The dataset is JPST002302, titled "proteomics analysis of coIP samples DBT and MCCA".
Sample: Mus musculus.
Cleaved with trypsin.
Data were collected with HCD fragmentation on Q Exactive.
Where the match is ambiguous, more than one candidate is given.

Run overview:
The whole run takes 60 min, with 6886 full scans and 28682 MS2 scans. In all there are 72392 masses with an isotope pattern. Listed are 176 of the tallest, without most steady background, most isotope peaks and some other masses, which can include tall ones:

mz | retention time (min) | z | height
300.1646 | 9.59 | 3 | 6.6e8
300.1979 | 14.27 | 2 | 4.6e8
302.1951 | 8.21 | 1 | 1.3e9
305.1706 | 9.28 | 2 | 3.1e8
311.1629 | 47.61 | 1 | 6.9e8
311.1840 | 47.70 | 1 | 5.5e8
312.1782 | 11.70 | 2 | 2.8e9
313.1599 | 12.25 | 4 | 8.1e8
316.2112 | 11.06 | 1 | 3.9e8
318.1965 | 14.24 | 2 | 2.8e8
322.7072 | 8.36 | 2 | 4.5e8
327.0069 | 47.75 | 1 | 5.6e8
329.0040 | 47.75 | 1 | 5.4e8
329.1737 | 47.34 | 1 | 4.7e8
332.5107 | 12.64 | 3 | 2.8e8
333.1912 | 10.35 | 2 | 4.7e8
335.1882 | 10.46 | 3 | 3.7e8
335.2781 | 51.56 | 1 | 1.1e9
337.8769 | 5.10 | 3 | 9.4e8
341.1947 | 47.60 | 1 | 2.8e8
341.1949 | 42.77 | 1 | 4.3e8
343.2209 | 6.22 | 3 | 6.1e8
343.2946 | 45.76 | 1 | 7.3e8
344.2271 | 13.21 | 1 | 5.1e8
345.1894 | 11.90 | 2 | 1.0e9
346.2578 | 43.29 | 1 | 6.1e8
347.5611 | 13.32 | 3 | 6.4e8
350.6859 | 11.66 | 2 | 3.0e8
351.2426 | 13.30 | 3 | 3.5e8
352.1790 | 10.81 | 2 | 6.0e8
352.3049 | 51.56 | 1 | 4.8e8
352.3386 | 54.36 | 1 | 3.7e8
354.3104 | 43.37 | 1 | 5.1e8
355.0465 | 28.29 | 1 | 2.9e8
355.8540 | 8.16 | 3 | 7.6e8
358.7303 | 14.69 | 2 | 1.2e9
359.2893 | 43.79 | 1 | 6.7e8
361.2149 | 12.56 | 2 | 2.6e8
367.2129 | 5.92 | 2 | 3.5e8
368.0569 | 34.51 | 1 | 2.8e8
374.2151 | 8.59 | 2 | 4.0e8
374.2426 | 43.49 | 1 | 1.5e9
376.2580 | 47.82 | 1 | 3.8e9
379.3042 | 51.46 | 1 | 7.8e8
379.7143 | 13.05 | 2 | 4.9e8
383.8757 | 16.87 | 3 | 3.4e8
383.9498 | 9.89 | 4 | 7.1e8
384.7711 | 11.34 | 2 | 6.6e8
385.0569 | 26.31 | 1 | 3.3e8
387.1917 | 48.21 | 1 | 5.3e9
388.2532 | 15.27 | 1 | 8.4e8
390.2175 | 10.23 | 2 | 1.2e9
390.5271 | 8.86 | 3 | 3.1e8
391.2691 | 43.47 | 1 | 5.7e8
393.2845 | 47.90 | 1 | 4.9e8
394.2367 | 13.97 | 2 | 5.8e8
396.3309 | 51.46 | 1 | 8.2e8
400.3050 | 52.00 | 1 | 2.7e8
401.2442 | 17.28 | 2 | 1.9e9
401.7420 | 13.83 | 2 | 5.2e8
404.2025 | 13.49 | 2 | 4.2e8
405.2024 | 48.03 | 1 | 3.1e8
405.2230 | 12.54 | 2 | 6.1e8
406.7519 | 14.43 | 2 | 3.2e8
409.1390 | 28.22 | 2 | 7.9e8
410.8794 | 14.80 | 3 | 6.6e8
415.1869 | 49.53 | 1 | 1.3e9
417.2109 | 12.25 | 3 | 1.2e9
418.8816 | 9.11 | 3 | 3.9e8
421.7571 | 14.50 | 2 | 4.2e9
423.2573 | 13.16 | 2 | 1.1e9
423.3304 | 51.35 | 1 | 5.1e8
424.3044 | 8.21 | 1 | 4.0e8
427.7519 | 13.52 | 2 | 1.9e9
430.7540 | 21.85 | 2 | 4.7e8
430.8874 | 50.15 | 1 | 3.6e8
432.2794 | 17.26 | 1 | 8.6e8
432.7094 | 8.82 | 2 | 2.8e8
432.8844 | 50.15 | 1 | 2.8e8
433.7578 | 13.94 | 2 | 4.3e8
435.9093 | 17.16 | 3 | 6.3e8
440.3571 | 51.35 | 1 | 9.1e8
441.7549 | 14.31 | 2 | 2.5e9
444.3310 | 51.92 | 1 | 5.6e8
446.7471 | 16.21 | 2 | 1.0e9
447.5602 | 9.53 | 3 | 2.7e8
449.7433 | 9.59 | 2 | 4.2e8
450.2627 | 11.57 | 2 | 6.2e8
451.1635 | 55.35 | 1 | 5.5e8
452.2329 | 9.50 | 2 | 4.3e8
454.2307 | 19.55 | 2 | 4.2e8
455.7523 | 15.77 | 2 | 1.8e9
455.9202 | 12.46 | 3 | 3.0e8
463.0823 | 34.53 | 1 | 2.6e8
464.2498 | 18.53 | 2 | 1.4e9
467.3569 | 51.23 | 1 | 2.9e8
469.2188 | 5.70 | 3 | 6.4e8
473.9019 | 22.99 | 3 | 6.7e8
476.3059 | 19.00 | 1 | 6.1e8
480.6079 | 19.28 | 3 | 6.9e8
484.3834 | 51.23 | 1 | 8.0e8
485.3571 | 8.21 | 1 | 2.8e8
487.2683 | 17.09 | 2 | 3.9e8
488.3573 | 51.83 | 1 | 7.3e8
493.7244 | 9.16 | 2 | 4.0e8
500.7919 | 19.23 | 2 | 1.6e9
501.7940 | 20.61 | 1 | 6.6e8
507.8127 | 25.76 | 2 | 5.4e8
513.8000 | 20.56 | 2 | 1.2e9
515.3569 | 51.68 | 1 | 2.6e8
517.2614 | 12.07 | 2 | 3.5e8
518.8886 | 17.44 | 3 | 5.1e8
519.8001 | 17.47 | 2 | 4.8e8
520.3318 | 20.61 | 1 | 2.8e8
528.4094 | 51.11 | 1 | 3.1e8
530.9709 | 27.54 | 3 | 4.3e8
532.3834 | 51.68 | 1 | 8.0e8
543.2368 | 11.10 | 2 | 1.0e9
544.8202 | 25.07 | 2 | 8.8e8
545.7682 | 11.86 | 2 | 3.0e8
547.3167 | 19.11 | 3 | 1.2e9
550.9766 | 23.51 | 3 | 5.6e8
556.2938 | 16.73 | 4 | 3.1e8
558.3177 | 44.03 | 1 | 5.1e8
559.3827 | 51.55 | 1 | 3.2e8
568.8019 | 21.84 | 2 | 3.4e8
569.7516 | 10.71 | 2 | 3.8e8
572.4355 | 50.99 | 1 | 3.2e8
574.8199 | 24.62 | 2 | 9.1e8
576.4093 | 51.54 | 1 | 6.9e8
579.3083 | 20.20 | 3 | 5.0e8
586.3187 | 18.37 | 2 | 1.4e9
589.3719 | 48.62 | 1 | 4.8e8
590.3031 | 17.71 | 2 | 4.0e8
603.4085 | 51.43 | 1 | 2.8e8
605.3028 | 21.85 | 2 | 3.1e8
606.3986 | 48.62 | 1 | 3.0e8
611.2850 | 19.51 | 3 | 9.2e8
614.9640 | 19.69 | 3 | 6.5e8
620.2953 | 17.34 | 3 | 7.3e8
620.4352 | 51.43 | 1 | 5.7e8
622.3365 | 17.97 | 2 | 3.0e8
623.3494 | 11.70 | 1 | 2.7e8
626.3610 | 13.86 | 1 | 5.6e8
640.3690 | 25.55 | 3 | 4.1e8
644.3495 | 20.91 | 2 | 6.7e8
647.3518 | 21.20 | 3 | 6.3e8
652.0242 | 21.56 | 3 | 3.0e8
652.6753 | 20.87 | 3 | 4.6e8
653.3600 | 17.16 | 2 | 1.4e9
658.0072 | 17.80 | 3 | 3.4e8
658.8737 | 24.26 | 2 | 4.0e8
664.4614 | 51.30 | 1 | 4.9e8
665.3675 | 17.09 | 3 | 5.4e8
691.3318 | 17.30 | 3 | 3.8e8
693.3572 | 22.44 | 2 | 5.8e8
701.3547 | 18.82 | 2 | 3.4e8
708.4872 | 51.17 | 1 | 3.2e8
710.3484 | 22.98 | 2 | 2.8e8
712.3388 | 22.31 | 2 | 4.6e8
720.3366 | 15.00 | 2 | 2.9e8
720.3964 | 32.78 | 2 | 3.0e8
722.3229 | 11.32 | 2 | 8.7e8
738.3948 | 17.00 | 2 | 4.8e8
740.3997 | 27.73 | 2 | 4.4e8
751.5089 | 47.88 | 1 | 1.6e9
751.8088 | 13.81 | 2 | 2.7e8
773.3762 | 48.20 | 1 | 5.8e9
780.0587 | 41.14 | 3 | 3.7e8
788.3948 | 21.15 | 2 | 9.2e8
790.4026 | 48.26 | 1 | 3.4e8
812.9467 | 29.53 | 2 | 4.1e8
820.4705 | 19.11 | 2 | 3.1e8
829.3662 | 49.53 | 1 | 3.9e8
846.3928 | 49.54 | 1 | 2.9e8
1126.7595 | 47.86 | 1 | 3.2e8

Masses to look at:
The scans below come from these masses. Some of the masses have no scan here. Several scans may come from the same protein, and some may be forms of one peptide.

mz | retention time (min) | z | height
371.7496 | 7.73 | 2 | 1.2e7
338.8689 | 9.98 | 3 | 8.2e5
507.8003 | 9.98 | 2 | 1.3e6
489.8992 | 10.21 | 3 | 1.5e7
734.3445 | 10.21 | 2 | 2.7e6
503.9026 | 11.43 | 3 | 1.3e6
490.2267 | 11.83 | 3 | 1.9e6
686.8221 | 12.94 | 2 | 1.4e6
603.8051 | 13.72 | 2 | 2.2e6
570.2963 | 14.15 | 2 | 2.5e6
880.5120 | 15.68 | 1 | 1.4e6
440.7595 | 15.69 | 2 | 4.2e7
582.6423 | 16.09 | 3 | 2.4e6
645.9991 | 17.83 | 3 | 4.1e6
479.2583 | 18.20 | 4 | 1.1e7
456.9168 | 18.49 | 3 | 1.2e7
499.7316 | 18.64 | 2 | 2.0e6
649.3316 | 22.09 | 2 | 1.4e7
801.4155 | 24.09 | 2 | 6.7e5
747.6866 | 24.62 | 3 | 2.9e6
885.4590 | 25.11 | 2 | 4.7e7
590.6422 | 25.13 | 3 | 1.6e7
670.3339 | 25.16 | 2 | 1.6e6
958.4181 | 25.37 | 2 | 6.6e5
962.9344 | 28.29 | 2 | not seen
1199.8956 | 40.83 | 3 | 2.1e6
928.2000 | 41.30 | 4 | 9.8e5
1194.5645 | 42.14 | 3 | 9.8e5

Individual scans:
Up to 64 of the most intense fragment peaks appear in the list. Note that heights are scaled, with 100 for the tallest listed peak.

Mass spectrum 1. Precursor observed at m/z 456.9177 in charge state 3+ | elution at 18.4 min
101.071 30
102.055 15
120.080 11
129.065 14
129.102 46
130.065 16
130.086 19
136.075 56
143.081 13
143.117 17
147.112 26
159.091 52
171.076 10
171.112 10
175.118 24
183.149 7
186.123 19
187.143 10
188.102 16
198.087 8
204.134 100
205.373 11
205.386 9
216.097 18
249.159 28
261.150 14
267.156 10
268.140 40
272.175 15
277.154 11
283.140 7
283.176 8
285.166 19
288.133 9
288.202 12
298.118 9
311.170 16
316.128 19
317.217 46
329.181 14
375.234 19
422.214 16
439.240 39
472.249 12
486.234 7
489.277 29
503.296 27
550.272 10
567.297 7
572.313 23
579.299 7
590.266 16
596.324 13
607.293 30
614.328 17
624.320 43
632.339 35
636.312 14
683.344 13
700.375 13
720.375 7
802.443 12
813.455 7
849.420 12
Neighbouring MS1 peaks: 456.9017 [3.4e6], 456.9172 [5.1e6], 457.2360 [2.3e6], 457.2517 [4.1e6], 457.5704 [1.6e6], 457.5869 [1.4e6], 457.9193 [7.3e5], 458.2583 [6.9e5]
Peak assignments: 147.112: y1 +K, 204.134: y2 +G, 317.217: y3 +I, 503.296: y4 +W, 632.339: y5 +E, 802.443: y7 +GL, 285.166: b2 +QR, 439.240: b4 +PG, 567.297: b5 +Q, 624.320: b6 +G, 129.102: y1-H2O, 130.086: y1-NH3, 186.123: y2-H2O, 614.328: y5-H2O, 267.156: b2-H2O, 268.140: b2-NH3, 422.214: b4-NH3, 550.272: b5-NH3, 607.293: b6-NH3, 720.375: b7-NH3, 849.420: b8-NH3, 101.071: a1, 596.324: a6, 143.117: internal GL-CO, 171.112: internal GL, 283.140: internal PGQ, 288.133: internal EW-CO, 298.118: internal EW-H2O, 316.128: internal EW, 486.234: internal GLEW, 102.055: Imm-E, 159.091: Imm-W
Possible sequences:
#1 QRPGQGLEWIGK, almost certain

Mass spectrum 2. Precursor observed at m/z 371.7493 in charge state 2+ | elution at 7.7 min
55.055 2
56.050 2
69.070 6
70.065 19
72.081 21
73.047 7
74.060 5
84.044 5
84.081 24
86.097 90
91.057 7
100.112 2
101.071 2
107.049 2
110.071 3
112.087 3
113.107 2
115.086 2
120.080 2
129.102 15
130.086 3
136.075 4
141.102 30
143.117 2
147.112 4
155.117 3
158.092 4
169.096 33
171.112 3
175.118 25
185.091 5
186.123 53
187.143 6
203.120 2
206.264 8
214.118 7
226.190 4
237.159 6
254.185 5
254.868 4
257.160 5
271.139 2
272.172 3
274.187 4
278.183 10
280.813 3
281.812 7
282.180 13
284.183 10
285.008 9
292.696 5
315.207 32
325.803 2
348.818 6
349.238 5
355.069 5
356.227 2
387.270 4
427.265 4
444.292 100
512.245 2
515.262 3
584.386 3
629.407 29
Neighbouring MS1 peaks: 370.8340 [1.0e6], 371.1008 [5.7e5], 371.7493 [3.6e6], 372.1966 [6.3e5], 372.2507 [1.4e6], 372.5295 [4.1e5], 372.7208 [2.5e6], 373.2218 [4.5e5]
Peak assignments: 175.118: y1 +R, 274.187: y2 +V, 387.270: y3 +I, 444.292: y4 +G, 171.112: b2 +GI, 356.227: b4 +KG, 158.092: y1-NH3, 257.160: y2-NH3, 427.265: y4-NH3, 278.183: y5-NH3 2+, 282.180: b3-NH3, 143.117: a2, 186.123: internal KG, 72.081: Imm-V, 84.081: Imm-K-NH3, 86.097: Imm-L/I, 112.087: Imm-R-NH3
Possible sequences:
#1 GIKGIVR, more likely than not
#2 IGKGIVR, less likely

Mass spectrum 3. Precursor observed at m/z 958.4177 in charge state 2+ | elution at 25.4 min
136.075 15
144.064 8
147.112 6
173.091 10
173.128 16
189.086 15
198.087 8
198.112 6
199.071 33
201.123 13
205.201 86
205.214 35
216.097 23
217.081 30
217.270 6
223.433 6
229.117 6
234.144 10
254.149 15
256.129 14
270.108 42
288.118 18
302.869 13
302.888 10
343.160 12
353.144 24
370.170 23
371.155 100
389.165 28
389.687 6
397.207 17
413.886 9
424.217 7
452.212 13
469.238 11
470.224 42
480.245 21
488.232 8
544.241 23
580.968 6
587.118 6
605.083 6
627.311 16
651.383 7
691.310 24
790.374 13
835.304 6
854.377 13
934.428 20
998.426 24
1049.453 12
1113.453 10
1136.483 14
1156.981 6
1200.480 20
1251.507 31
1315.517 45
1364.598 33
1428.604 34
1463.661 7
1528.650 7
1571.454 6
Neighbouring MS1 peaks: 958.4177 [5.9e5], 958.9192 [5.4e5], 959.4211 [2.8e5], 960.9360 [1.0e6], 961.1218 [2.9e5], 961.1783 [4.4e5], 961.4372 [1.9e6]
Peak assignments: 147.112: y1 +K, 234.144: y2 +S, 397.207: y3 +Y, 544.241: y4 +M[+15.9949], 691.310: y5 +F, 854.377: y6 +Y, 998.426: y8 +GS, 1113.453: y9 +D, 1200.480: y10 +S, 1315.517: y11 +D, 1428.604: y12 +L, 217.081: b2 +N[+0.9840]T, 288.118: b3 +A, 389.165: b4 +T, 488.232: b5 +V, 480.245: y4-CH4SO, 627.311: y5-CH4SO, 790.374: y6-CH4SO, 934.428: y8-CH4SO, 1049.453: y9-CH4SO, 1136.483: y10-CH4SO, 1251.507: y11-CH4SO, 1364.598: y12-CH4SO, 1463.661: y13-CH4SO, 199.071: b2-H2O, 270.108: b3-H2O, 371.155: b4-H2O, 470.224: b5-H2O, 189.086: a2, 173.091: internal TA, 173.128: internal TV-CO, 201.123: internal TV, 229.117: internal LD, 136.075: Imm-Y
Possible sequences:
#1 N[+0.9840]TATVLDSDGSYFM[+15.9949]YSK, almost certain

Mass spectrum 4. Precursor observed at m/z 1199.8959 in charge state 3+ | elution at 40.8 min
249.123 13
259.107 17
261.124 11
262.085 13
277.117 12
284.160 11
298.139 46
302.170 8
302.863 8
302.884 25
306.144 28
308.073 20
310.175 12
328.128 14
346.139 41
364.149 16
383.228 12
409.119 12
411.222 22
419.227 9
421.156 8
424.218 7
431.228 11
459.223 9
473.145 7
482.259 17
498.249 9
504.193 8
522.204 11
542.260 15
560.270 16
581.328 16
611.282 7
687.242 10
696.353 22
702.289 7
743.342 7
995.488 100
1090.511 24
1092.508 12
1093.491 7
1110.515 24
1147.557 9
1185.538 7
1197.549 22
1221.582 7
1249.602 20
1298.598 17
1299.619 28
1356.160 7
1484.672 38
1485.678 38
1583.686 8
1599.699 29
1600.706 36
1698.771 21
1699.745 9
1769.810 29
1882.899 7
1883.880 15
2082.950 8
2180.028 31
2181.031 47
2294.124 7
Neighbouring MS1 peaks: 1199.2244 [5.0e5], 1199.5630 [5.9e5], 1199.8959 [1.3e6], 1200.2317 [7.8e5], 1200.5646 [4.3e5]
Peak assignments: 310.175: y2 +YK, 424.218: y3 +N, 995.488: y8, 498.249: y8 2+, 1110.515: y9 +N[+0.9840], 1197.549: y10 +S, 1298.598: y11 +T, 1484.672: y12 +W, 1599.699: y13 +D, 1698.771: y14 +V, 1769.810: y15 +A, 1882.899: y16 +I, 2082.950: y18 +AE, 2180.028: y19 +P, 1090.511: y19 2+, 1299.619: y23 2+, 1356.160: y24 2+ +I, 277.117: b2 +EF, 364.149: b3 +S, 1092.508: y9-H2O, 1093.491: y9-NH3, 259.107: b2-H2O, 346.139: b3-H2O, 459.223: b4-H2O, 560.270: b5-H2O, 249.123: a2, 261.124: internal M[+15.9949]I, 262.085: internal TC[+57.0215], 284.160: internal SLT-H2O, 298.139: internal PAE, 302.170: internal SLT, 306.144: internal TGF, 308.073: internal C[+57.0215]M[+15.9949], 409.119: internal TC[+57.0215]M[+15.9949], 411.222: internal LPAE, 419.227: internal ITGF, 421.156: internal C[+57.0215]M[+15.9949]I, 482.259: internal PAEIA, 522.204: internal LTC[+57.0215]M[+15.9949], 581.328: internal PAEIAV, 1485.678: y12 isotope, 1600.706: y13 isotope, 2181.031: y19 isotope
Possible sequences:
#1 EFSLTC[+57.0215]M[+15.9949]ITGFLPAEIAVDWTSN[+0.9840]GRTEQNYK picked at isotope +2, highly likely

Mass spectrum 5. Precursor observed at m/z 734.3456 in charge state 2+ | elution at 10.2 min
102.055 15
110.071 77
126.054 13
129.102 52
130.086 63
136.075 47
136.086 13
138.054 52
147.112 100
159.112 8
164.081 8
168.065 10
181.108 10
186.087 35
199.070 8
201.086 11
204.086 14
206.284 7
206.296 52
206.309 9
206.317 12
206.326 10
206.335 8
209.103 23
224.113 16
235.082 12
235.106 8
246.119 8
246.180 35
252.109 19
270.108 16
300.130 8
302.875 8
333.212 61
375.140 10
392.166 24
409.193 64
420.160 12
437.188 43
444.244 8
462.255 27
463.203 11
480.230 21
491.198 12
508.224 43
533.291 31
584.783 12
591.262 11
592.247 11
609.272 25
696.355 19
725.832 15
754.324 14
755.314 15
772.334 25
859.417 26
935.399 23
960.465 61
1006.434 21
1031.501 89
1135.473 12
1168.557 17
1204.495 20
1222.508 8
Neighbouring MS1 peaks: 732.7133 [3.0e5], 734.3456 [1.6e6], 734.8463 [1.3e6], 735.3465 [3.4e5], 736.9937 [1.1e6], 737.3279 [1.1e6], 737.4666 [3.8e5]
Peak assignments: 147.112: y1 +K, 246.180: y2 +V, 333.212: y3 +S, 462.255: y4 +E, 533.291: y5 +A, 696.355: y6 +Y, 859.417: y7 +Y, 960.465: y8 +T, 1031.501: y9 +A, 1168.557: y10 +H, 584.783: y10 2+, 186.087: b2 +AN, 300.130: b3 +N, 437.188: b4 +H, 508.224: b5 +A, 609.272: b6 +T, 772.334: b7 +Y, 935.399: b8 +Y, 1006.434: b9 +A, 1135.473: b10 +E, 1222.508: b11 +S, 129.102: y1-H2O, 130.086: y1-NH3, 444.244: y4-H2O, 420.160: b4-NH3, 491.198: b5-NH3, 591.262: b6-H2O, 592.247: b6-NH3, 754.324: b7-H2O, 755.314: b7-NH3, 1204.495: b11-H2O, 409.193: a4, 480.230: a5, 725.832: precursor-NH3 2+, 181.108: internal HA-CO, 201.086: internal AE, 209.103: internal HA, 224.113: internal NH-CO, 235.106: internal YA, 252.109: internal NH, 102.055: Imm-E, 110.071: Imm-H, 136.075: Imm-Y
Possible sequences:
#1 ANNHATYYAESVK, almost certain

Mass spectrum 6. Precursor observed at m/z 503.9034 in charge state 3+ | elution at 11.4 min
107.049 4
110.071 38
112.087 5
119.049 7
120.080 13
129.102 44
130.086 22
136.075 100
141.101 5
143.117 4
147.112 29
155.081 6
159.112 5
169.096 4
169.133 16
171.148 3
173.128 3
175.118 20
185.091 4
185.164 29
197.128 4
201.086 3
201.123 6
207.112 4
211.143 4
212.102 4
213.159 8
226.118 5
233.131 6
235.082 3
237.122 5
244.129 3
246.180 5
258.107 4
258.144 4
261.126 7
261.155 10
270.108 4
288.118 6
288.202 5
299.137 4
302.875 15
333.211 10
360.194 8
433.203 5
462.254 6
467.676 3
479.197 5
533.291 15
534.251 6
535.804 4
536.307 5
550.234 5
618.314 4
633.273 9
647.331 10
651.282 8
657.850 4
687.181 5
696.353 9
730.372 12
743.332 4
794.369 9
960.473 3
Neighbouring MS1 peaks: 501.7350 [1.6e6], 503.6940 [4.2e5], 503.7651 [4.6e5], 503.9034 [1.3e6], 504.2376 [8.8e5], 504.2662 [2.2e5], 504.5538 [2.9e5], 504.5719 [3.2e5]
Relative to scan 5, this peptide measures about 42.01 Da heavier. The peaks in common include scan 5's y1, y2, y3, y4, y5 and y6. Shifted by that mass: that scan's b4 to 479.197, b5 to 550.234, b6 to 651.282.
Peak assignments: 147.112: y1 +K, 246.180: y2 +V, 333.211: y3 +S, 462.254: y4 +E, 533.291: y5 +A, 696.353: y6 +Y, 479.197: b4, 550.234: b5 +A, 651.282: b6 +T, 129.102: y1-H2O, 130.086: y1-NH3, 258.144: y5-H2O 2+, 633.273: b6-H2O, 201.086: internal AE, 270.108: internal AES-H2O, 288.118: internal AES, 110.071: Imm-H, 136.075: Imm-Y
Possible sequences:
#1 [+42.0106]-ANNHATYYAESVK, highly likely

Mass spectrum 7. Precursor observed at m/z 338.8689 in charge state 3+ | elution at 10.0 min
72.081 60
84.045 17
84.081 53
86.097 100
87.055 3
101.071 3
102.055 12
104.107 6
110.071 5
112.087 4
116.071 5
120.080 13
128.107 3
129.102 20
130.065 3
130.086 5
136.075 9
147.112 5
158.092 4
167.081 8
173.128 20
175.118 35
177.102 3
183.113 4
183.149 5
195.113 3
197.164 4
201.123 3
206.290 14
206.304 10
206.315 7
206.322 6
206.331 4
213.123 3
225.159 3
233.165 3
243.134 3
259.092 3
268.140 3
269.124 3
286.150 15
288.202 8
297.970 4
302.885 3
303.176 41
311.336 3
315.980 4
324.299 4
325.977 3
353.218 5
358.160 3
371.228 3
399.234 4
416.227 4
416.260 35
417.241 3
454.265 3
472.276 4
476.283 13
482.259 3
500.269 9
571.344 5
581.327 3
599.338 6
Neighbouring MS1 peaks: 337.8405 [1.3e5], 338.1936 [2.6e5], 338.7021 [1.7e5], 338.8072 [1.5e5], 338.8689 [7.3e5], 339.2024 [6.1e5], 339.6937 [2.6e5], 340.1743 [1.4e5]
Peak assignments: 175.118: y1 +R, 303.176: y2 +Q, 416.260: y3 +I, 371.228: b3 +KIE, 500.269: b4 +E, 599.338: b5 +V, 158.092: y1-NH3, 286.150: y2-NH3, 399.234: y3-NH3, 225.159: b2-NH3, 353.218: b3-H2O, 482.259: b4-H2O, 581.327: b5-H2O, 472.276: a4, 571.344: a5, 243.134: internal IE, 259.092: internal EE, 358.160: internal EEV, 72.081: Imm-V, 84.045: Imm-E-H2O, 84.081: Imm-K-NH3, 86.097: Imm-L/I, 101.071: Imm-Q, 102.055: Imm-E, 112.087: Imm-R-NH3
Possible sequences:
#1 KIEEVIQR, almost certain

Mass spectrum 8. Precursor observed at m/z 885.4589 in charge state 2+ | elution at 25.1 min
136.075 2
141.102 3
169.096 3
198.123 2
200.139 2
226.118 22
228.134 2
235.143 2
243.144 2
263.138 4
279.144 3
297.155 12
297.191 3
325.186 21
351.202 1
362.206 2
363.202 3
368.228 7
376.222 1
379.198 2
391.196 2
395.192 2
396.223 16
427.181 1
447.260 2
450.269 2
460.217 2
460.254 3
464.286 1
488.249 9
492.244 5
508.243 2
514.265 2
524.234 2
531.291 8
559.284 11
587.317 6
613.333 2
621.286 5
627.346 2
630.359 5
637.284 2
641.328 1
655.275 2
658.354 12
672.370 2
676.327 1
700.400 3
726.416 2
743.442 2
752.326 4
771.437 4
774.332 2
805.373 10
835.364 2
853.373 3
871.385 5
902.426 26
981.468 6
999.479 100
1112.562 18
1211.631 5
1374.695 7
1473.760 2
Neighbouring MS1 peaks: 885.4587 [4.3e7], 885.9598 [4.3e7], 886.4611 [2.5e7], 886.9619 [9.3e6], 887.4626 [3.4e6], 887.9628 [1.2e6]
Peak assignments: 379.198: y3 +MTK, 508.243: y4 +E, 637.284: y5 +E, 805.373: y7 +PA, 902.426: y8 +P, 999.479: y9 +P, 1112.562: y10 +L, 1211.631: y11 +V, 1374.695: y12 +Y, 1473.760: y13 +V, 169.096: b2 +AP, 297.155: b3 +Q, 396.223: b4 +V, 559.284: b5 +Y, 658.354: b6 +V, 771.437: b7 +L, 981.468: y9-H2O, 279.144: b3-H2O, 641.328: b6-NH3, 141.102: a2, 368.228: a4, 531.291: a5, 630.359: a6, 743.442: a7, 198.123: internal PQ-CO, 200.139: internal QV-CO, 226.118: internal PQ, 228.134: internal QV, 235.143: internal VY-CO, 263.138: internal VY, 325.186: internal PQV, 362.206: internal VYV, 363.202: internal PPPA, 376.222: internal YVL, 391.196: internal QVY, 395.192: internal PPAE, 427.181: internal PAEE, 488.249: internal PQVY, 492.244: internal PPPAE, 524.234: internal PPAEE, 587.317: internal PQVYV, 621.286: internal PPPAEE, 655.275: internal PPAEEM, 700.400: internal PQVYVL, 136.075: Imm-Y
Possible sequences:
#1 APQVYVLPPPAEEMTK, almost certain

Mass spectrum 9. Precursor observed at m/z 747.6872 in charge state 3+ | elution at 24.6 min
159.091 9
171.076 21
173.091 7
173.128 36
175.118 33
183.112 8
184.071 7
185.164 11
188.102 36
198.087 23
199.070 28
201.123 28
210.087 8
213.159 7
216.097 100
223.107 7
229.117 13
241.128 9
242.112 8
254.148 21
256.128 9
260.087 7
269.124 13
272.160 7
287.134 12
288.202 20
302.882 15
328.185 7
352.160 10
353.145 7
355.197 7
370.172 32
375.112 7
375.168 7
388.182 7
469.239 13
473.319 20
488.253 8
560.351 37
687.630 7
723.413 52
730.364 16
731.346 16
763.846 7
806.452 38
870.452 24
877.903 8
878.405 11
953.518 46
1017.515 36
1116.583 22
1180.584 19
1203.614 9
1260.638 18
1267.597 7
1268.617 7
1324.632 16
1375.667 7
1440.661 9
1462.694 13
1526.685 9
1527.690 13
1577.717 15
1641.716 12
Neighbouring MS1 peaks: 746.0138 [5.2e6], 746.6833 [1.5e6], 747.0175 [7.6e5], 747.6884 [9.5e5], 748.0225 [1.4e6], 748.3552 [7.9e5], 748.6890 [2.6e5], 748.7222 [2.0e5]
Peak assignments: 175.118: y1 +R, 288.202: y2 +L, 473.319: y3 +K[+57.0215], 560.351: y4 +S, 723.413: y5 +Y, 870.452: y6 +M[+15.9949], 1017.515: y7 +F, 1180.584: y8 +Y, 1324.632: y10 +GS, 1526.685: y12 +SD, 763.846: y12 2+, 1641.716: y13 +D, 877.903: y14 2+ +L, 216.097: b2 +NT, 287.134: b3 +A, 388.182: b4 +T, 806.452: y6-CH4SO, 953.518: y7-CH4SO, 1116.583: y8-CH4SO, 1203.614: y9-CH4SO, 1260.638: y10-CH4SO, 1375.667: y11-CH4SO, 1462.694: y12-CH4SO, 1577.717: y13-CH4SO, 198.087: b2-H2O, 199.070: b2-NH3, 269.124: b3-H2O, 370.172: b4-H2O, 469.239: b5-H2O, 188.102: a2, 173.091: internal TA, 173.128: internal TV-CO, 183.112: internal TV-H2O, 185.164: internal VL-CO, 201.123: internal TV, 213.159: internal VL, 229.117: internal LD, 254.148: internal ATV-H2O, 260.087: internal SDG, 272.160: internal ATV, 328.185: internal VLD, 375.112: internal DSDG, 878.405: y14 2+ isotope, 1527.690: y12 isotope
Possible sequences:
#1 NTATVLDSDGSYFM[+15.9949]YSK[+57.0215]LR, highly likely

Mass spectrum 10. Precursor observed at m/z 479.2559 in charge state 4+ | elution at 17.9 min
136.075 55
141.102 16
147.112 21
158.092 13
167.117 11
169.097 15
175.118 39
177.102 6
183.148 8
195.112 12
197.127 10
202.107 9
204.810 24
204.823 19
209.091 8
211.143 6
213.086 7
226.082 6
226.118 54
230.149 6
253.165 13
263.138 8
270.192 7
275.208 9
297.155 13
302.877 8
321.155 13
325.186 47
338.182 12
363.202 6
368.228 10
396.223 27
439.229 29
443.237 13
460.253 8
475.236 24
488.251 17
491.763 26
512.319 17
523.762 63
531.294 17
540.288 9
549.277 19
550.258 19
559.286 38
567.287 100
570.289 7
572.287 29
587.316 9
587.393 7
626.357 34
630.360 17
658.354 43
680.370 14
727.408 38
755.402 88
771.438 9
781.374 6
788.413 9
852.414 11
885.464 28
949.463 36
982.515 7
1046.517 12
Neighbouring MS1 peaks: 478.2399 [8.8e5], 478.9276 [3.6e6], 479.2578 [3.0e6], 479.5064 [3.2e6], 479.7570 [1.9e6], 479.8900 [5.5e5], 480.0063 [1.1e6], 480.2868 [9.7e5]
Compared with scan 8, this peptide measures about 144.09 Da heavier. Recurring here: scan 8's b2, b3, b4, b5, b6 and b7. Moved by the same mass: that scan's y5 to 781.374 (y6 here), y7 to 949.463 (y8 here), y8 to 1046.517 (y9 here).
Peak assignments: 147.112: y1 +K, 275.208: y2 +K, 781.374: y6, 852.414: y7 +A, 949.463: y8 +P, 475.236: y8 2+, 1046.517: y9 +P, 523.762: y9 2+, 572.287: y10 2+ +P, 169.097: b2 +AP, 297.155: b3 +Q, 396.223: b4 +V, 559.286: b5 +Y, 658.354: b6 +V, 771.438: b7 +L, 788.413: y7-CH4SO, 885.464: y8-CH4SO, 443.237: y8-CH4SO 2+, 982.515: y9-CH4SO, 491.763: y9-CH4SO 2+, 540.288: y10-CH4SO 2+, 141.102: a2, 368.228: a4, 531.294: a5, 630.360: a6, 325.186: internal PQV, 363.202: internal PPPA, 488.251: internal PQVY, 587.316: internal PQVYV, 136.075: Imm-Y
Possible sequences:
#1 APQVYVLPPPAEEM[+15.9949]TKK, almost certain

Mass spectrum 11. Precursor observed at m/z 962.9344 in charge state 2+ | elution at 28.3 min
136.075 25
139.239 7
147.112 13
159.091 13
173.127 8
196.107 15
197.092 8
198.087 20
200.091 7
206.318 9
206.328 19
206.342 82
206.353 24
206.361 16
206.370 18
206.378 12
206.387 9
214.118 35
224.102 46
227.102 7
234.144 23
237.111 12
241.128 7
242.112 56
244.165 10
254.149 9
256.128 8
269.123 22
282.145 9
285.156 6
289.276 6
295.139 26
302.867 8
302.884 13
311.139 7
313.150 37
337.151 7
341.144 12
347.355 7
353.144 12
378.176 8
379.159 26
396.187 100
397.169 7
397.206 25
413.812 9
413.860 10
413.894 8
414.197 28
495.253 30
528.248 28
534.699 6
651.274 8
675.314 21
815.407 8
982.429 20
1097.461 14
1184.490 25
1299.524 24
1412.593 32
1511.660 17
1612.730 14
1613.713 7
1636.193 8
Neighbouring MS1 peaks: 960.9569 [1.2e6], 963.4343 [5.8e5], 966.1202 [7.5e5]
Compared with scan 3, the neutral mass is about 9.03 Da heavier. The peaks in common include that scan's y1, y2 and y3.
Peak assignments: 147.112: y1 +K, 234.144: y2 +S, 397.206: y3 +Y, 528.248: y4 +M, 675.314: y5 +F, 982.429: y8 +GSY, 1097.461: y9 +D, 1184.490: y10 +S, 1299.524: y11 +D, 1412.593: y12 +L, 1511.660: y13 +V, 242.112: b2 +[+26.0157]-NT, 313.150: b3 +A, 414.197: b4 +T, 224.102: b2-H2O, 295.139: b3-H2O, 396.187: b4-H2O, 397.169: b4-NH3, 495.253: b5-H2O, 214.118: a2, 285.156: a3, 311.139: internal YF, 136.075: Imm-Y
Possible sequences:
#1 [+26.0157]-NTATVLDSDGSYFMYSK, highly likely

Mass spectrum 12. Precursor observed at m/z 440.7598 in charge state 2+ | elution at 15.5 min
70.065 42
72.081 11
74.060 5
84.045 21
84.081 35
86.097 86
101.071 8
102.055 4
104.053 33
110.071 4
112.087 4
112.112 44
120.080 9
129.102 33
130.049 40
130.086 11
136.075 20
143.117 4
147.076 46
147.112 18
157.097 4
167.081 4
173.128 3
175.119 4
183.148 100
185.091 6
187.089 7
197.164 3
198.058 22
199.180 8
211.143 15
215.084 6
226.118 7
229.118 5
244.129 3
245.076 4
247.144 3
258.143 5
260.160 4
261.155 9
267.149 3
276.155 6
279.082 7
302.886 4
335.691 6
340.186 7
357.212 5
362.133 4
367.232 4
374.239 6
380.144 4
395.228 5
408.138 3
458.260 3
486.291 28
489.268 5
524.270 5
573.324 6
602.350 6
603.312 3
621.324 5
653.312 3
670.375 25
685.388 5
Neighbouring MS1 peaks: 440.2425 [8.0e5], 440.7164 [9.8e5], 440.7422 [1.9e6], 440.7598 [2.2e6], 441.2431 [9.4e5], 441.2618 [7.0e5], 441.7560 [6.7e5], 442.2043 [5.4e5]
Peak assignments: 147.112: y1 +K, 276.155: y2 +E, 486.291: y4 +PI, 573.324: y5 +S, 670.375: y6 +P, 335.691: y6 2+, 211.143: b2 +[+26.0157]-AL, 395.228: b4 +PS, 129.102: y1-H2O, 130.086: y1-NH3, 258.143: y2-H2O, 183.148: a2, 367.232: a4, 157.097: internal PS-CO, 167.081: internal PS-H2O, 185.091: internal PS, 340.186: internal PIE, 524.270: internal PSPIE, 70.065: Imm-P, 84.045: Imm-E-H2O, 84.081: Imm-K-NH3, 86.097: Imm-L/I, 102.055: Imm-E
Possible sequences:
#1 [+26.0157]-ALPSPIEK, highly likely

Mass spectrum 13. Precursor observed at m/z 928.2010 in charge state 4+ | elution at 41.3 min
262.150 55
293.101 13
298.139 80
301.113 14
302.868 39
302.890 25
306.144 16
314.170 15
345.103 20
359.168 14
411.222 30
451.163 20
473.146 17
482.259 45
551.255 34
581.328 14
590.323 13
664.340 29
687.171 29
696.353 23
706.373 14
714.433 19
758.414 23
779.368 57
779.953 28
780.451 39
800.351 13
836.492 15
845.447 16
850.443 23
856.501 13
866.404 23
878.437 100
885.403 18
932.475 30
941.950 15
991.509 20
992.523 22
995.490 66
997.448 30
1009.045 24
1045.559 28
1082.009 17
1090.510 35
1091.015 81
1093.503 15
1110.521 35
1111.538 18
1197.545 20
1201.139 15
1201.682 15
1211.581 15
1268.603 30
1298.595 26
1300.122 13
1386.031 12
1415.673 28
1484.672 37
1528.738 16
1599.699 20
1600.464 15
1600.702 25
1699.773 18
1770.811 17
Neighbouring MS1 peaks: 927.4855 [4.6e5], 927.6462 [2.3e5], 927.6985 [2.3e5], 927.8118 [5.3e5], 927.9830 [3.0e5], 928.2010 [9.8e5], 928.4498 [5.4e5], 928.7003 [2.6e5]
Peak assignments: 995.490: y8, 1197.545: y10 +SN[+0.9840], 1298.595: y11 +T, 1484.672: y12 +W, 1599.699: y13 +D, 800.351: y13 2+, 885.403: y15 2+ +AV, 941.950: y16 2+ +I, 1090.510: y19 2+ +PAE, 706.373: b6, 866.404: b7 +C[+57.0215], 997.448: b8 +M, 1110.521: b9 +I, 1211.581: b10 +T, 1268.603: b11 +G, 1415.673: b12 +F, 1528.738: b13 +L, 1699.773: b30 2+, 1082.009: y19-NH3 2+, 1093.503: b9-NH3, 298.139: internal PAE, 306.144: internal TGF, 314.170: internal AEI, 411.222: internal LPAE, 482.259: internal PAEIA, 581.328: internal PAEIAV, 1091.015: y19 2+ isotope, 1600.702: y13 isotope
Possible sequences:
#1 KEFSLTC[+57.0215]MITGFLPAEIAVDWTSN[+0.9840]GRTEQNYK picked at isotope +2, highly likely

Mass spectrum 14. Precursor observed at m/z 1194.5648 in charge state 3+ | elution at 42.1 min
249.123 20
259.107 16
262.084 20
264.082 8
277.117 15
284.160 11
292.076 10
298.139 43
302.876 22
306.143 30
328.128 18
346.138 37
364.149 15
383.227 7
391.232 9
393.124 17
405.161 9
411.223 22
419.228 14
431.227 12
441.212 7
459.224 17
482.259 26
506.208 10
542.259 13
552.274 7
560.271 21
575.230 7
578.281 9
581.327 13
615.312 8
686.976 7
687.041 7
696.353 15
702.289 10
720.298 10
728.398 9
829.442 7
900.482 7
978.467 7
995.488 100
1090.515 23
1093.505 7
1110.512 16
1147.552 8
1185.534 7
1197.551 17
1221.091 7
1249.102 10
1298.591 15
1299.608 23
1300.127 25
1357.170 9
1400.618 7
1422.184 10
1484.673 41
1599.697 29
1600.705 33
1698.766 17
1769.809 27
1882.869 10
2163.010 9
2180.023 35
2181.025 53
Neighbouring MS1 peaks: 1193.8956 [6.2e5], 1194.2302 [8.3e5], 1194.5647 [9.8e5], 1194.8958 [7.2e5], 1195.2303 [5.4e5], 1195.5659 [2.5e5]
Peak assignments: 552.274: y4, 995.488: y8, 1110.512: y9 +N[+0.9840], 1197.551: y10 +S, 1298.591: y11 +T, 1484.673: y12 +W, 1599.697: y13 +D, 1698.766: y14 +V, 1769.809: y15 +A, 1882.869: y16 +I, 2180.023: y19 +PAE, 1090.515: y19 2+, 1249.102: y22 2+ +GFL, 277.117: b2 +EF, 364.149: b3 +S, 578.281: b5 +LT, 978.467: y8-NH3, 2163.010: y19-NH3, 259.107: b2-H2O, 346.138: b3-H2O, 459.224: b4-H2O, 560.271: b5-H2O, 720.298: b6-H2O, 249.123: a2, 262.084: internal TC[+57.0215], 264.082: internal C[+57.0215]M-CO, 292.076: internal C[+57.0215]M, 298.139: internal PAE, 306.143: internal TGF, 393.124: internal TC[+57.0215]M, 405.161: internal C[+57.0215]MI, 411.223: internal LPAE, 419.228: internal ITGF, 482.259: internal PAEIA, 506.208: internal LTC[+57.0215]M, 581.327: internal PAEIAV, 1600.705: y13 isotope, 2181.025: y19 isotope
Possible sequences:
#1 EFSLTC[+57.0215]MITGFLPAEIAVDWTSN[+0.9840]GRTEQNYK picked at isotope +2, highly likely

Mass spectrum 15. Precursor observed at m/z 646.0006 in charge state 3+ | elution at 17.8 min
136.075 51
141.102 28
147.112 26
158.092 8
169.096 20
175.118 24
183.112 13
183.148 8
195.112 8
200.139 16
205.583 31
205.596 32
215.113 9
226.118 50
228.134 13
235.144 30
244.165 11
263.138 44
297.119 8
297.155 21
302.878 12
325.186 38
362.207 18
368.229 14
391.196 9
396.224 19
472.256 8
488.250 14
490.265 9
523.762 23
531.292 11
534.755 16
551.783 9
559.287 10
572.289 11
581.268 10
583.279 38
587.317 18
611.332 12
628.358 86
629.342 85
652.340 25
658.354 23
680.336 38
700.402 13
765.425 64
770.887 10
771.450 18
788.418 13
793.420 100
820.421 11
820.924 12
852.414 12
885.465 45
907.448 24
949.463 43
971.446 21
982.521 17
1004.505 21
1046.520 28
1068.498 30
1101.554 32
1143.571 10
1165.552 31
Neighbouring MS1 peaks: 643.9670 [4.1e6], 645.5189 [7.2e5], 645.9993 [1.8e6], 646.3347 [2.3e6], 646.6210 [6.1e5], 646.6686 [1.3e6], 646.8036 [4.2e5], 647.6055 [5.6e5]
Peak assignments: no assignments
Possible sequences: not identified

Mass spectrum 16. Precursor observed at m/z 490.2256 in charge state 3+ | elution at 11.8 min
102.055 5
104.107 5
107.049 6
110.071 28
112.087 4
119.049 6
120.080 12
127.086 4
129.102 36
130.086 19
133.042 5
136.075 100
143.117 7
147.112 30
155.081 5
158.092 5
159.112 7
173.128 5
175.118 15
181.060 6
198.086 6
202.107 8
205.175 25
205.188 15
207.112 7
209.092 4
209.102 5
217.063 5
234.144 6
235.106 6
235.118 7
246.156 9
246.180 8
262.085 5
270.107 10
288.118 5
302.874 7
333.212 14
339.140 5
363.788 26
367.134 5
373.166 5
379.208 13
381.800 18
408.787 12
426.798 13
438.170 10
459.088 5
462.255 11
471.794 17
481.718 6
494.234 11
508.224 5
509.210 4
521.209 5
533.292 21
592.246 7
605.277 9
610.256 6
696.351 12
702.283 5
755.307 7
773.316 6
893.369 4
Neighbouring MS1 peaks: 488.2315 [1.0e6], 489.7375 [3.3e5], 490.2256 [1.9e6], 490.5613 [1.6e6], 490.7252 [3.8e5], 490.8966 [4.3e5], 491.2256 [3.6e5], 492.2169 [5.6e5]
Against scan 5, the neutral mass is about 0.98 Da heavier. The peaks in common include that scan's y1, y2, y3, y4, y5 and y6. Moved by the same mass: that scan's b4 to 438.170, b5 to 509.210, b6 to 610.256, b7 to 773.316.
Peak assignments: 147.112: y1 +K, 246.180: y2 +V, 333.212: y3 +S, 462.255: y4 +E, 533.292: y5 +A, 696.351: y6 +Y, 438.170: b4, 509.210: b5 +A, 610.256: b6 +T, 773.316: b7 +Y, 129.102: y1-H2O, 130.086: y1-NH3, 592.246: b6-H2O, 755.307: b7-H2O, 270.107: internal AES-H2O, 288.118: internal AES, 367.134: internal N[+0.9840]NH, 102.055: Imm-E, 110.071: Imm-H, 136.075: Imm-Y
Possible sequences:
#1 AN[+0.9840]NHATYYAESVK, about even
#2 ANN[+0.9840]HATYYAESVK, about even

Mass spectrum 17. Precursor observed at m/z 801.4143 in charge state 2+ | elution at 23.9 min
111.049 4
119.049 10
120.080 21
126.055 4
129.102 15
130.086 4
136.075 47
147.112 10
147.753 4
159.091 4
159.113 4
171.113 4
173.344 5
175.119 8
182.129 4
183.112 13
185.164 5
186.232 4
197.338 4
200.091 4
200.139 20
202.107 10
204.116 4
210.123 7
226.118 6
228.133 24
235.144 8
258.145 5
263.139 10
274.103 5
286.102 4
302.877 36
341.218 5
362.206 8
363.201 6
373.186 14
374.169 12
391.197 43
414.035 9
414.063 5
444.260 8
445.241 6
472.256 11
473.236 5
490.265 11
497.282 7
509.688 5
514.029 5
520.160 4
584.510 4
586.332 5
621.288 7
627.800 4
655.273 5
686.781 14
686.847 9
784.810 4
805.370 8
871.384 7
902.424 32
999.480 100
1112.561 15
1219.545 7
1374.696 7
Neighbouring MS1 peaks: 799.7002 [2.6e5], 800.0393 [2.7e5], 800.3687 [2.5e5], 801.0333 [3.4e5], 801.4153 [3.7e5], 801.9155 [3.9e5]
Against scan 8, this peptide measures about 168.09 Da lighter. The peaks in common include scan 8's y7, y8, y9, y10 and y12. Moved by the same mass: that scan's b4 to 228.133 (b2 here), b5 to 391.197 (b3 here), b6 to 490.265 (b4 here).
Peak assignments: 147.112: y1 +K, 805.370: y7, 902.424: y8 +P, 999.480: y9 +P, 1112.561: y10 +L, 1374.696: y12 +YV, 228.133: b2 +QV, 391.197: b3 +Y, 490.265: b4 +V, 129.102: y1-H2O, 130.086: y1-NH3, 210.123: b2-H2O, 373.186: b3-H2O, 374.169: b3-NH3, 472.256: b4-H2O, 473.236: b4-NH3, 200.139: a2, 363.201: a3, 235.144: internal VY-CO, 263.139: internal VY, 362.206: internal VYV, 621.288: internal PPPAEE, 655.273: internal PPAEEM, 136.075: Imm-Y
Possible sequences:
#1 QVYVLPPPAEEMTK, almost certain

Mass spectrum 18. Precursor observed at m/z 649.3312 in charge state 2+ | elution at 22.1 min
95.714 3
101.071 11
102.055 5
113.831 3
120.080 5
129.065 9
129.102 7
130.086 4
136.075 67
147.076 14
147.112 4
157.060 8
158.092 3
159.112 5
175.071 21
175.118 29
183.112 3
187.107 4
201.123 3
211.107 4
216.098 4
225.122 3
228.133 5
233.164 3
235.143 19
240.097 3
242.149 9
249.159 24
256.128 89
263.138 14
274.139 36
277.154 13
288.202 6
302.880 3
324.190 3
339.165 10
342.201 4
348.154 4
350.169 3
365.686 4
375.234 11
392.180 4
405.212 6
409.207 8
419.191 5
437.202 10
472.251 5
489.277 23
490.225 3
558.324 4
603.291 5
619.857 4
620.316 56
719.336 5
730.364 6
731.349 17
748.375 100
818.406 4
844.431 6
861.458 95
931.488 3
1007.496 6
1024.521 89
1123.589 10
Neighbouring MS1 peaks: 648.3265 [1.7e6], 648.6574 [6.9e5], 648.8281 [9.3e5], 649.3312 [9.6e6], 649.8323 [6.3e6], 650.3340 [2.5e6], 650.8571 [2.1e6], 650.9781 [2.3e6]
Peak assignments: 175.118: y1 +R, 288.202: y2 +L, 375.234: y3 +S, 489.277: y4 +N, 620.316: y5 +M, 748.375: y6 +Q, 861.458: y7 +L, 1024.521: y8 +Y, 1123.589: y9 +V, 175.071: b2 +SS, 274.139: b3 +V, 437.202: b4 +Y, 158.092: y1-NH3, 472.251: y4-NH3, 603.291: y5-NH3, 730.364: y6-H2O, 731.349: y6-NH3, 365.686: y6-H2O 2+, 844.431: y7-NH3, 1007.496: y8-NH3, 157.060: b2-H2O, 256.128: b3-H2O, 419.191: b4-H2O, 147.076: a2, 409.207: a4, 159.112: internal SV-CO, 183.112: internal SL-H2O, 187.107: internal SV, 201.123: internal SL, 235.143: internal VY-CO, 242.149: internal LQ, 249.159: internal YL-CO, 263.138: internal VY, 277.154: internal YL, 350.169: internal SVY, 405.212: internal YLQ, 101.071: Imm-Q, 136.075: Imm-Y
Possible sequences:
#1 SSVYLQMNSLR, almost certain

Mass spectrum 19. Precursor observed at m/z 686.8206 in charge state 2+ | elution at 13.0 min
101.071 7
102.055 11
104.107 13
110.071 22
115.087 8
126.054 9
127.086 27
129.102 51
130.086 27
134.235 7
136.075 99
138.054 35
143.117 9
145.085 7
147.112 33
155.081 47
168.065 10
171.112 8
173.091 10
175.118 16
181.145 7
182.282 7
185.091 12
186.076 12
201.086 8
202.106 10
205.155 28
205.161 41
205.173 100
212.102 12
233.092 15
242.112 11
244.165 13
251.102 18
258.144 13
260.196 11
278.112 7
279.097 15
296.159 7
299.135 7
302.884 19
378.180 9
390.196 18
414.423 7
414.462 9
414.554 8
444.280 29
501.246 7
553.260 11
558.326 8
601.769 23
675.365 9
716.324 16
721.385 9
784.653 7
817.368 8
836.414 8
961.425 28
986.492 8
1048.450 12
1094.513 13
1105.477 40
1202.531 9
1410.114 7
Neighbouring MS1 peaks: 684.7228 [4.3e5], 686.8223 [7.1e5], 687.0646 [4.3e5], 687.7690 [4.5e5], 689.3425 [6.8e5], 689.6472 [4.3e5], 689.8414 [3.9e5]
Peak assignments: 147.112: y1 +K, 390.196: y3 +NE, 553.260: y4 +Y, 716.324: y5 +Y, 817.368: y6 +T, 961.425: y8 +GS, 1048.450: y9 +S, 1105.477: y10 +G, 1202.531: y11 +P, 601.769: y11 2+, 171.112: b2 +IG, 129.102: y1-H2O, 130.086: y1-NH3, 258.144: y2-H2O, 143.117: a2, 212.102: internal GPG, 242.112: internal PGS, 299.135: internal GPGS, 102.055: Imm-E, 136.075: Imm-Y
Possible sequences:
#1 IGPGSGSTYYNEK, almost certain

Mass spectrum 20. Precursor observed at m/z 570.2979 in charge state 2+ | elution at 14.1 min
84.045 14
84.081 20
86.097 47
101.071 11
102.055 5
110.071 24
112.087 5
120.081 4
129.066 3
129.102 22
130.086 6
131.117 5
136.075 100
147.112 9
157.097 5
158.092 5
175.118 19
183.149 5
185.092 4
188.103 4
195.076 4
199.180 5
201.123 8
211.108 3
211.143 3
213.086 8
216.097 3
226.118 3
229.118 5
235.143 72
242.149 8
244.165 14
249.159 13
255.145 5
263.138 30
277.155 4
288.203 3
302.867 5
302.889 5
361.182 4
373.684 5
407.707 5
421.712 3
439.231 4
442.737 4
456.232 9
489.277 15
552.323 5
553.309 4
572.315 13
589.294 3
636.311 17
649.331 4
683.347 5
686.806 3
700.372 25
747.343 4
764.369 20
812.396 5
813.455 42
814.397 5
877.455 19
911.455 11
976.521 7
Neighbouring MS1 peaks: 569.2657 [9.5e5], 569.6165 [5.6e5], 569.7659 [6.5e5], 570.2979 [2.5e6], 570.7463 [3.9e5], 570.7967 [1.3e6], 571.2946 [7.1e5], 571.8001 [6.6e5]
Relative to scan 18, the neutral mass is about 158.07 Da lighter. Shared peaks include that scan's y1, y2 and y4.
Peak assignments: 175.118: y1 +R, 288.203: y2 +L, 489.277: y4 +NS, 636.311: y5 +M[+15.9949], 764.369: y6 +Q, 877.455: y7 +L, 439.231: y7 2+, 263.138: b2 +VY, 158.092: y1-NH3, 572.315: y5-CH4SO, 700.372: y6-CH4SO, 373.684: y6-H2O 2+, 813.455: y7-CH4SO, 976.521: y8-CH4SO, 747.343: b6-H2O, 235.143: a2, 201.123: internal SL, 242.149: internal LQ, 249.159: internal YL-CO, 277.155: internal YL, 84.045: Imm-Q-NH3, 86.097: Imm-L/I, 101.071: Imm-Q, 112.087: Imm-R-NH3, 136.075: Imm-Y
Possible sequences:
#1 VYLQM[+15.9949]NSLR, almost certain

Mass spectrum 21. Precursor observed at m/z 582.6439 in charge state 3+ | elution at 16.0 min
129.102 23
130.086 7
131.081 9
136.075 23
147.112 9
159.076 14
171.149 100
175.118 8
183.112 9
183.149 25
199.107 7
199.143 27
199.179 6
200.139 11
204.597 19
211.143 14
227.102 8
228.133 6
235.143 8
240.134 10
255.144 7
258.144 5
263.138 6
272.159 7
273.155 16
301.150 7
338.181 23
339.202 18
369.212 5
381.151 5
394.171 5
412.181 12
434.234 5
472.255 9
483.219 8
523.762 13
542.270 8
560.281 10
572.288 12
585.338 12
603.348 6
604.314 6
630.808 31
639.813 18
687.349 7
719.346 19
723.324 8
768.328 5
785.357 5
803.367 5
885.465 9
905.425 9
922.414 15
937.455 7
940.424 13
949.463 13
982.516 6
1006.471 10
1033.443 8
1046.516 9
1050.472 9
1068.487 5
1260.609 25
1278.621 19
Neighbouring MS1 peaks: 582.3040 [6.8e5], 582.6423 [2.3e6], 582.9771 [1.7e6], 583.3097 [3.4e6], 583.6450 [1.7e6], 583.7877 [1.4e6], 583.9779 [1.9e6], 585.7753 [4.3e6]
Relative to scan 10, the neutral mass is about 168.08 Da lighter. The peaks in common include that scan's y1, y8, y9, y9 2+ and y10 2+. Moved by the same mass: that scan's b4 to 228.133 (b2 here), b7 to 603.348 (b5 here).
Peak assignments: 147.112: y1 +K, 949.463: y8, 1046.516: y9 +P, 523.762: y9 2+, 572.288: y10 2+ +P, 228.133: b2 +QV, 603.348: b5 +YVL, 129.102: y1-H2O, 130.086: y1-NH3, 885.465: y8-CH4SO, 982.516: y9-CH4SO, 472.255: b4-H2O, 585.338: b5-H2O, 200.139: a2, 136.075: Imm-Y
Possible sequences:
#1 QVYVLPPPAEEM[+15.9949]TKK, highly likely

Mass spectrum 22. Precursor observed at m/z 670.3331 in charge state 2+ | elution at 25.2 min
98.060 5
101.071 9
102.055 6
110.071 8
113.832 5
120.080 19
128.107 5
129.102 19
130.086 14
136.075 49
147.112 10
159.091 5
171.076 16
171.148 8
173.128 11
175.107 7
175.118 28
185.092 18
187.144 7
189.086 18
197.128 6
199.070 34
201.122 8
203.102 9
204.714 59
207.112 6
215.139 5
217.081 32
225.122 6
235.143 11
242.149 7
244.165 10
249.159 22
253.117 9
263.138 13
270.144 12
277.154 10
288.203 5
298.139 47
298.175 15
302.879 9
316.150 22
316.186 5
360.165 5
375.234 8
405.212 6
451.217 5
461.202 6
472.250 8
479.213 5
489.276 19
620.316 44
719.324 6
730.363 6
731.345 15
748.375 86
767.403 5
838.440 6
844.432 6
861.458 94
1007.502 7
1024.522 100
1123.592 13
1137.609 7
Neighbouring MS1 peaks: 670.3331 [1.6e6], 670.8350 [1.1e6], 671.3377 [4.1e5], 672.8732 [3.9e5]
Compared with scan 18, the neutral mass is about 42.00 Da heavier. Recurring here: that scan's y2, y3, y4, y5, y6, y7, y8 and y9. Moved by the same mass: scan 18's b2 to 217.081, b3 to 316.150, b4 to 479.213.
Peak assignments: 175.118: y1 +R, 288.203: y2 +L, 375.234: y3 +S, 489.276: y4 +N, 620.316: y5 +M, 748.375: y6 +Q, 861.458: y7 +L, 1024.522: y8 +Y, 1123.592: y9 +V, 217.081: b2 +[+42.0106]-SS, 316.150: b3 +V, 479.213: b4 +Y, 472.250: y4-NH3, 730.363: y6-H2O, 731.345: y6-NH3, 844.432: y7-NH3, 1007.502: y8-NH3, 199.070: b2-H2O, 298.139: b3-H2O, 461.202: b4-H2O, 102.055: a1, 189.086: a2, 451.217: a4, 173.128: internal SL-CO, 201.122: internal SL, 235.143: internal VY-CO, 242.149: internal LQ, 249.159: internal YL-CO, 263.138: internal VY, 277.154: internal YL, 405.212: internal YLQ, 101.071: Imm-Q, 136.075: Imm-Y
Possible sequences:
#1 [+42.0106]-SSVYLQMNSLR, highly likely

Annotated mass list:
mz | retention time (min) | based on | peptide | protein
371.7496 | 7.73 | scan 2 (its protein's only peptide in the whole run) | GIKGIVR (uncertain) | Cpxm2, if the peptide is right (rests on one peptide)
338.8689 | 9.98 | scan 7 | KIEEVIQR | Aldh1b1
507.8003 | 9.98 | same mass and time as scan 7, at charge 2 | KIEEVIQR | Aldh1b1
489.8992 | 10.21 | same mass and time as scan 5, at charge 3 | ANNHATYYAESVK | Ighv6-6
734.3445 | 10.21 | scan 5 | ANNHATYYAESVK | Ighv6-6
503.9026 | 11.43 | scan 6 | [+42.0106]-ANNHATYYAESVK | Ighv6-6
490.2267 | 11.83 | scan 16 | AN[+0.9840]NHATYYAESVK (site uncertain) | Ighv6-6
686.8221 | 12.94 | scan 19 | IGPGSGSTYYNEK | Ig-like domain-containing protein (Q9D8L4)
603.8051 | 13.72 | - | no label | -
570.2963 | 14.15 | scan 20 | VYLQM[+15.9949]NSLR | Ighv6-6
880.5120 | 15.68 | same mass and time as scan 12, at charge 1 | [+26.0157]-ALPSPIEK | Ig-like domain-containing protein (Q9D8L4)
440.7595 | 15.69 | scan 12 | [+26.0157]-ALPSPIEK | Ig-like domain-containing protein (Q9D8L4)
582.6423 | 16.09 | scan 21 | QVYVLPPPAEEM[+15.9949]TKK | Ig-like domain-containing protein (Q9D8L4)
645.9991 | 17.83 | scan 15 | no label | -
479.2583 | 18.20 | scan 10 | APQVYVLPPPAEEM[+15.9949]TKK | Ig-like domain-containing protein (Q9D8L4)
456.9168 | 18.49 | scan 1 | QRPGQGLEWIGK | Ig-like domain-containing protein (Q9D8L4)
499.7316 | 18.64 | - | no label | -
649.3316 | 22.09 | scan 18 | SSVYLQMNSLR | Ighv6-6
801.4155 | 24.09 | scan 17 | QVYVLPPPAEEMTK | Ig-like domain-containing protein (Q9D8L4)
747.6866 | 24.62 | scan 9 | NTATVLDSDGSYFM[+15.9949]YSK[+57.0215]LR | Ig-like domain-containing protein (Q9D8L4)
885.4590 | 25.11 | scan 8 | APQVYVLPPPAEEMTK | Ig-like domain-containing protein (Q9D8L4)
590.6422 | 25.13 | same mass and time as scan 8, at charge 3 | APQVYVLPPPAEEMTK | Ig-like domain-containing protein (Q9D8L4)
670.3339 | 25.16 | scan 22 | [+42.0106]-SSVYLQMNSLR | Ighv6-6
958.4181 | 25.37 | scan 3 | N[+0.9840]TATVLDSDGSYFM[+15.9949]YSK | Ig-like domain-containing protein (Q9D8L4)
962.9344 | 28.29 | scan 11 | [+26.0157]-NTATVLDSDGSYFMYSK | Ig-like domain-containing protein (Q9D8L4)
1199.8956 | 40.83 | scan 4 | EFSLTC[+57.0215]M[+15.9949]ITGFLPAEIAVDWTSN[+0.9840]GRTEQNYK picked at isotope +2 | Ig-like domain-containing protein (Q9D8L4)
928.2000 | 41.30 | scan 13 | KEFSLTC[+57.0215]MITGFLPAEIAVDWTSN[+0.9840]GRTEQNYK picked at isotope +2 | Ig-like domain-containing protein (Q9D8L4)
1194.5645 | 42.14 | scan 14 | EFSLTC[+57.0215]MITGFLPAEIAVDWTSN[+0.9840]GRTEQNYK picked at isotope +2 | Ig-like domain-containing protein (Q9D8L4)

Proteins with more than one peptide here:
- Scans 1, 3, 4, 8, 9, 10, 11, 12, 13, 14, 17, 19 and 21: 11 peptides of Ig-like domain-containing protein (Q9D8L4). These scans cover residues 58-82, 353-360 and 371-437 of its 473 residues.
- Scans 5, 6, 16, 18, 20 and 22: 3 peptides of Immunoglobulin heavy variable 6-6 (Ighv6-6, A0A075B5T3). These scans cover residues 74-86 and 98-108 of its 119 residues.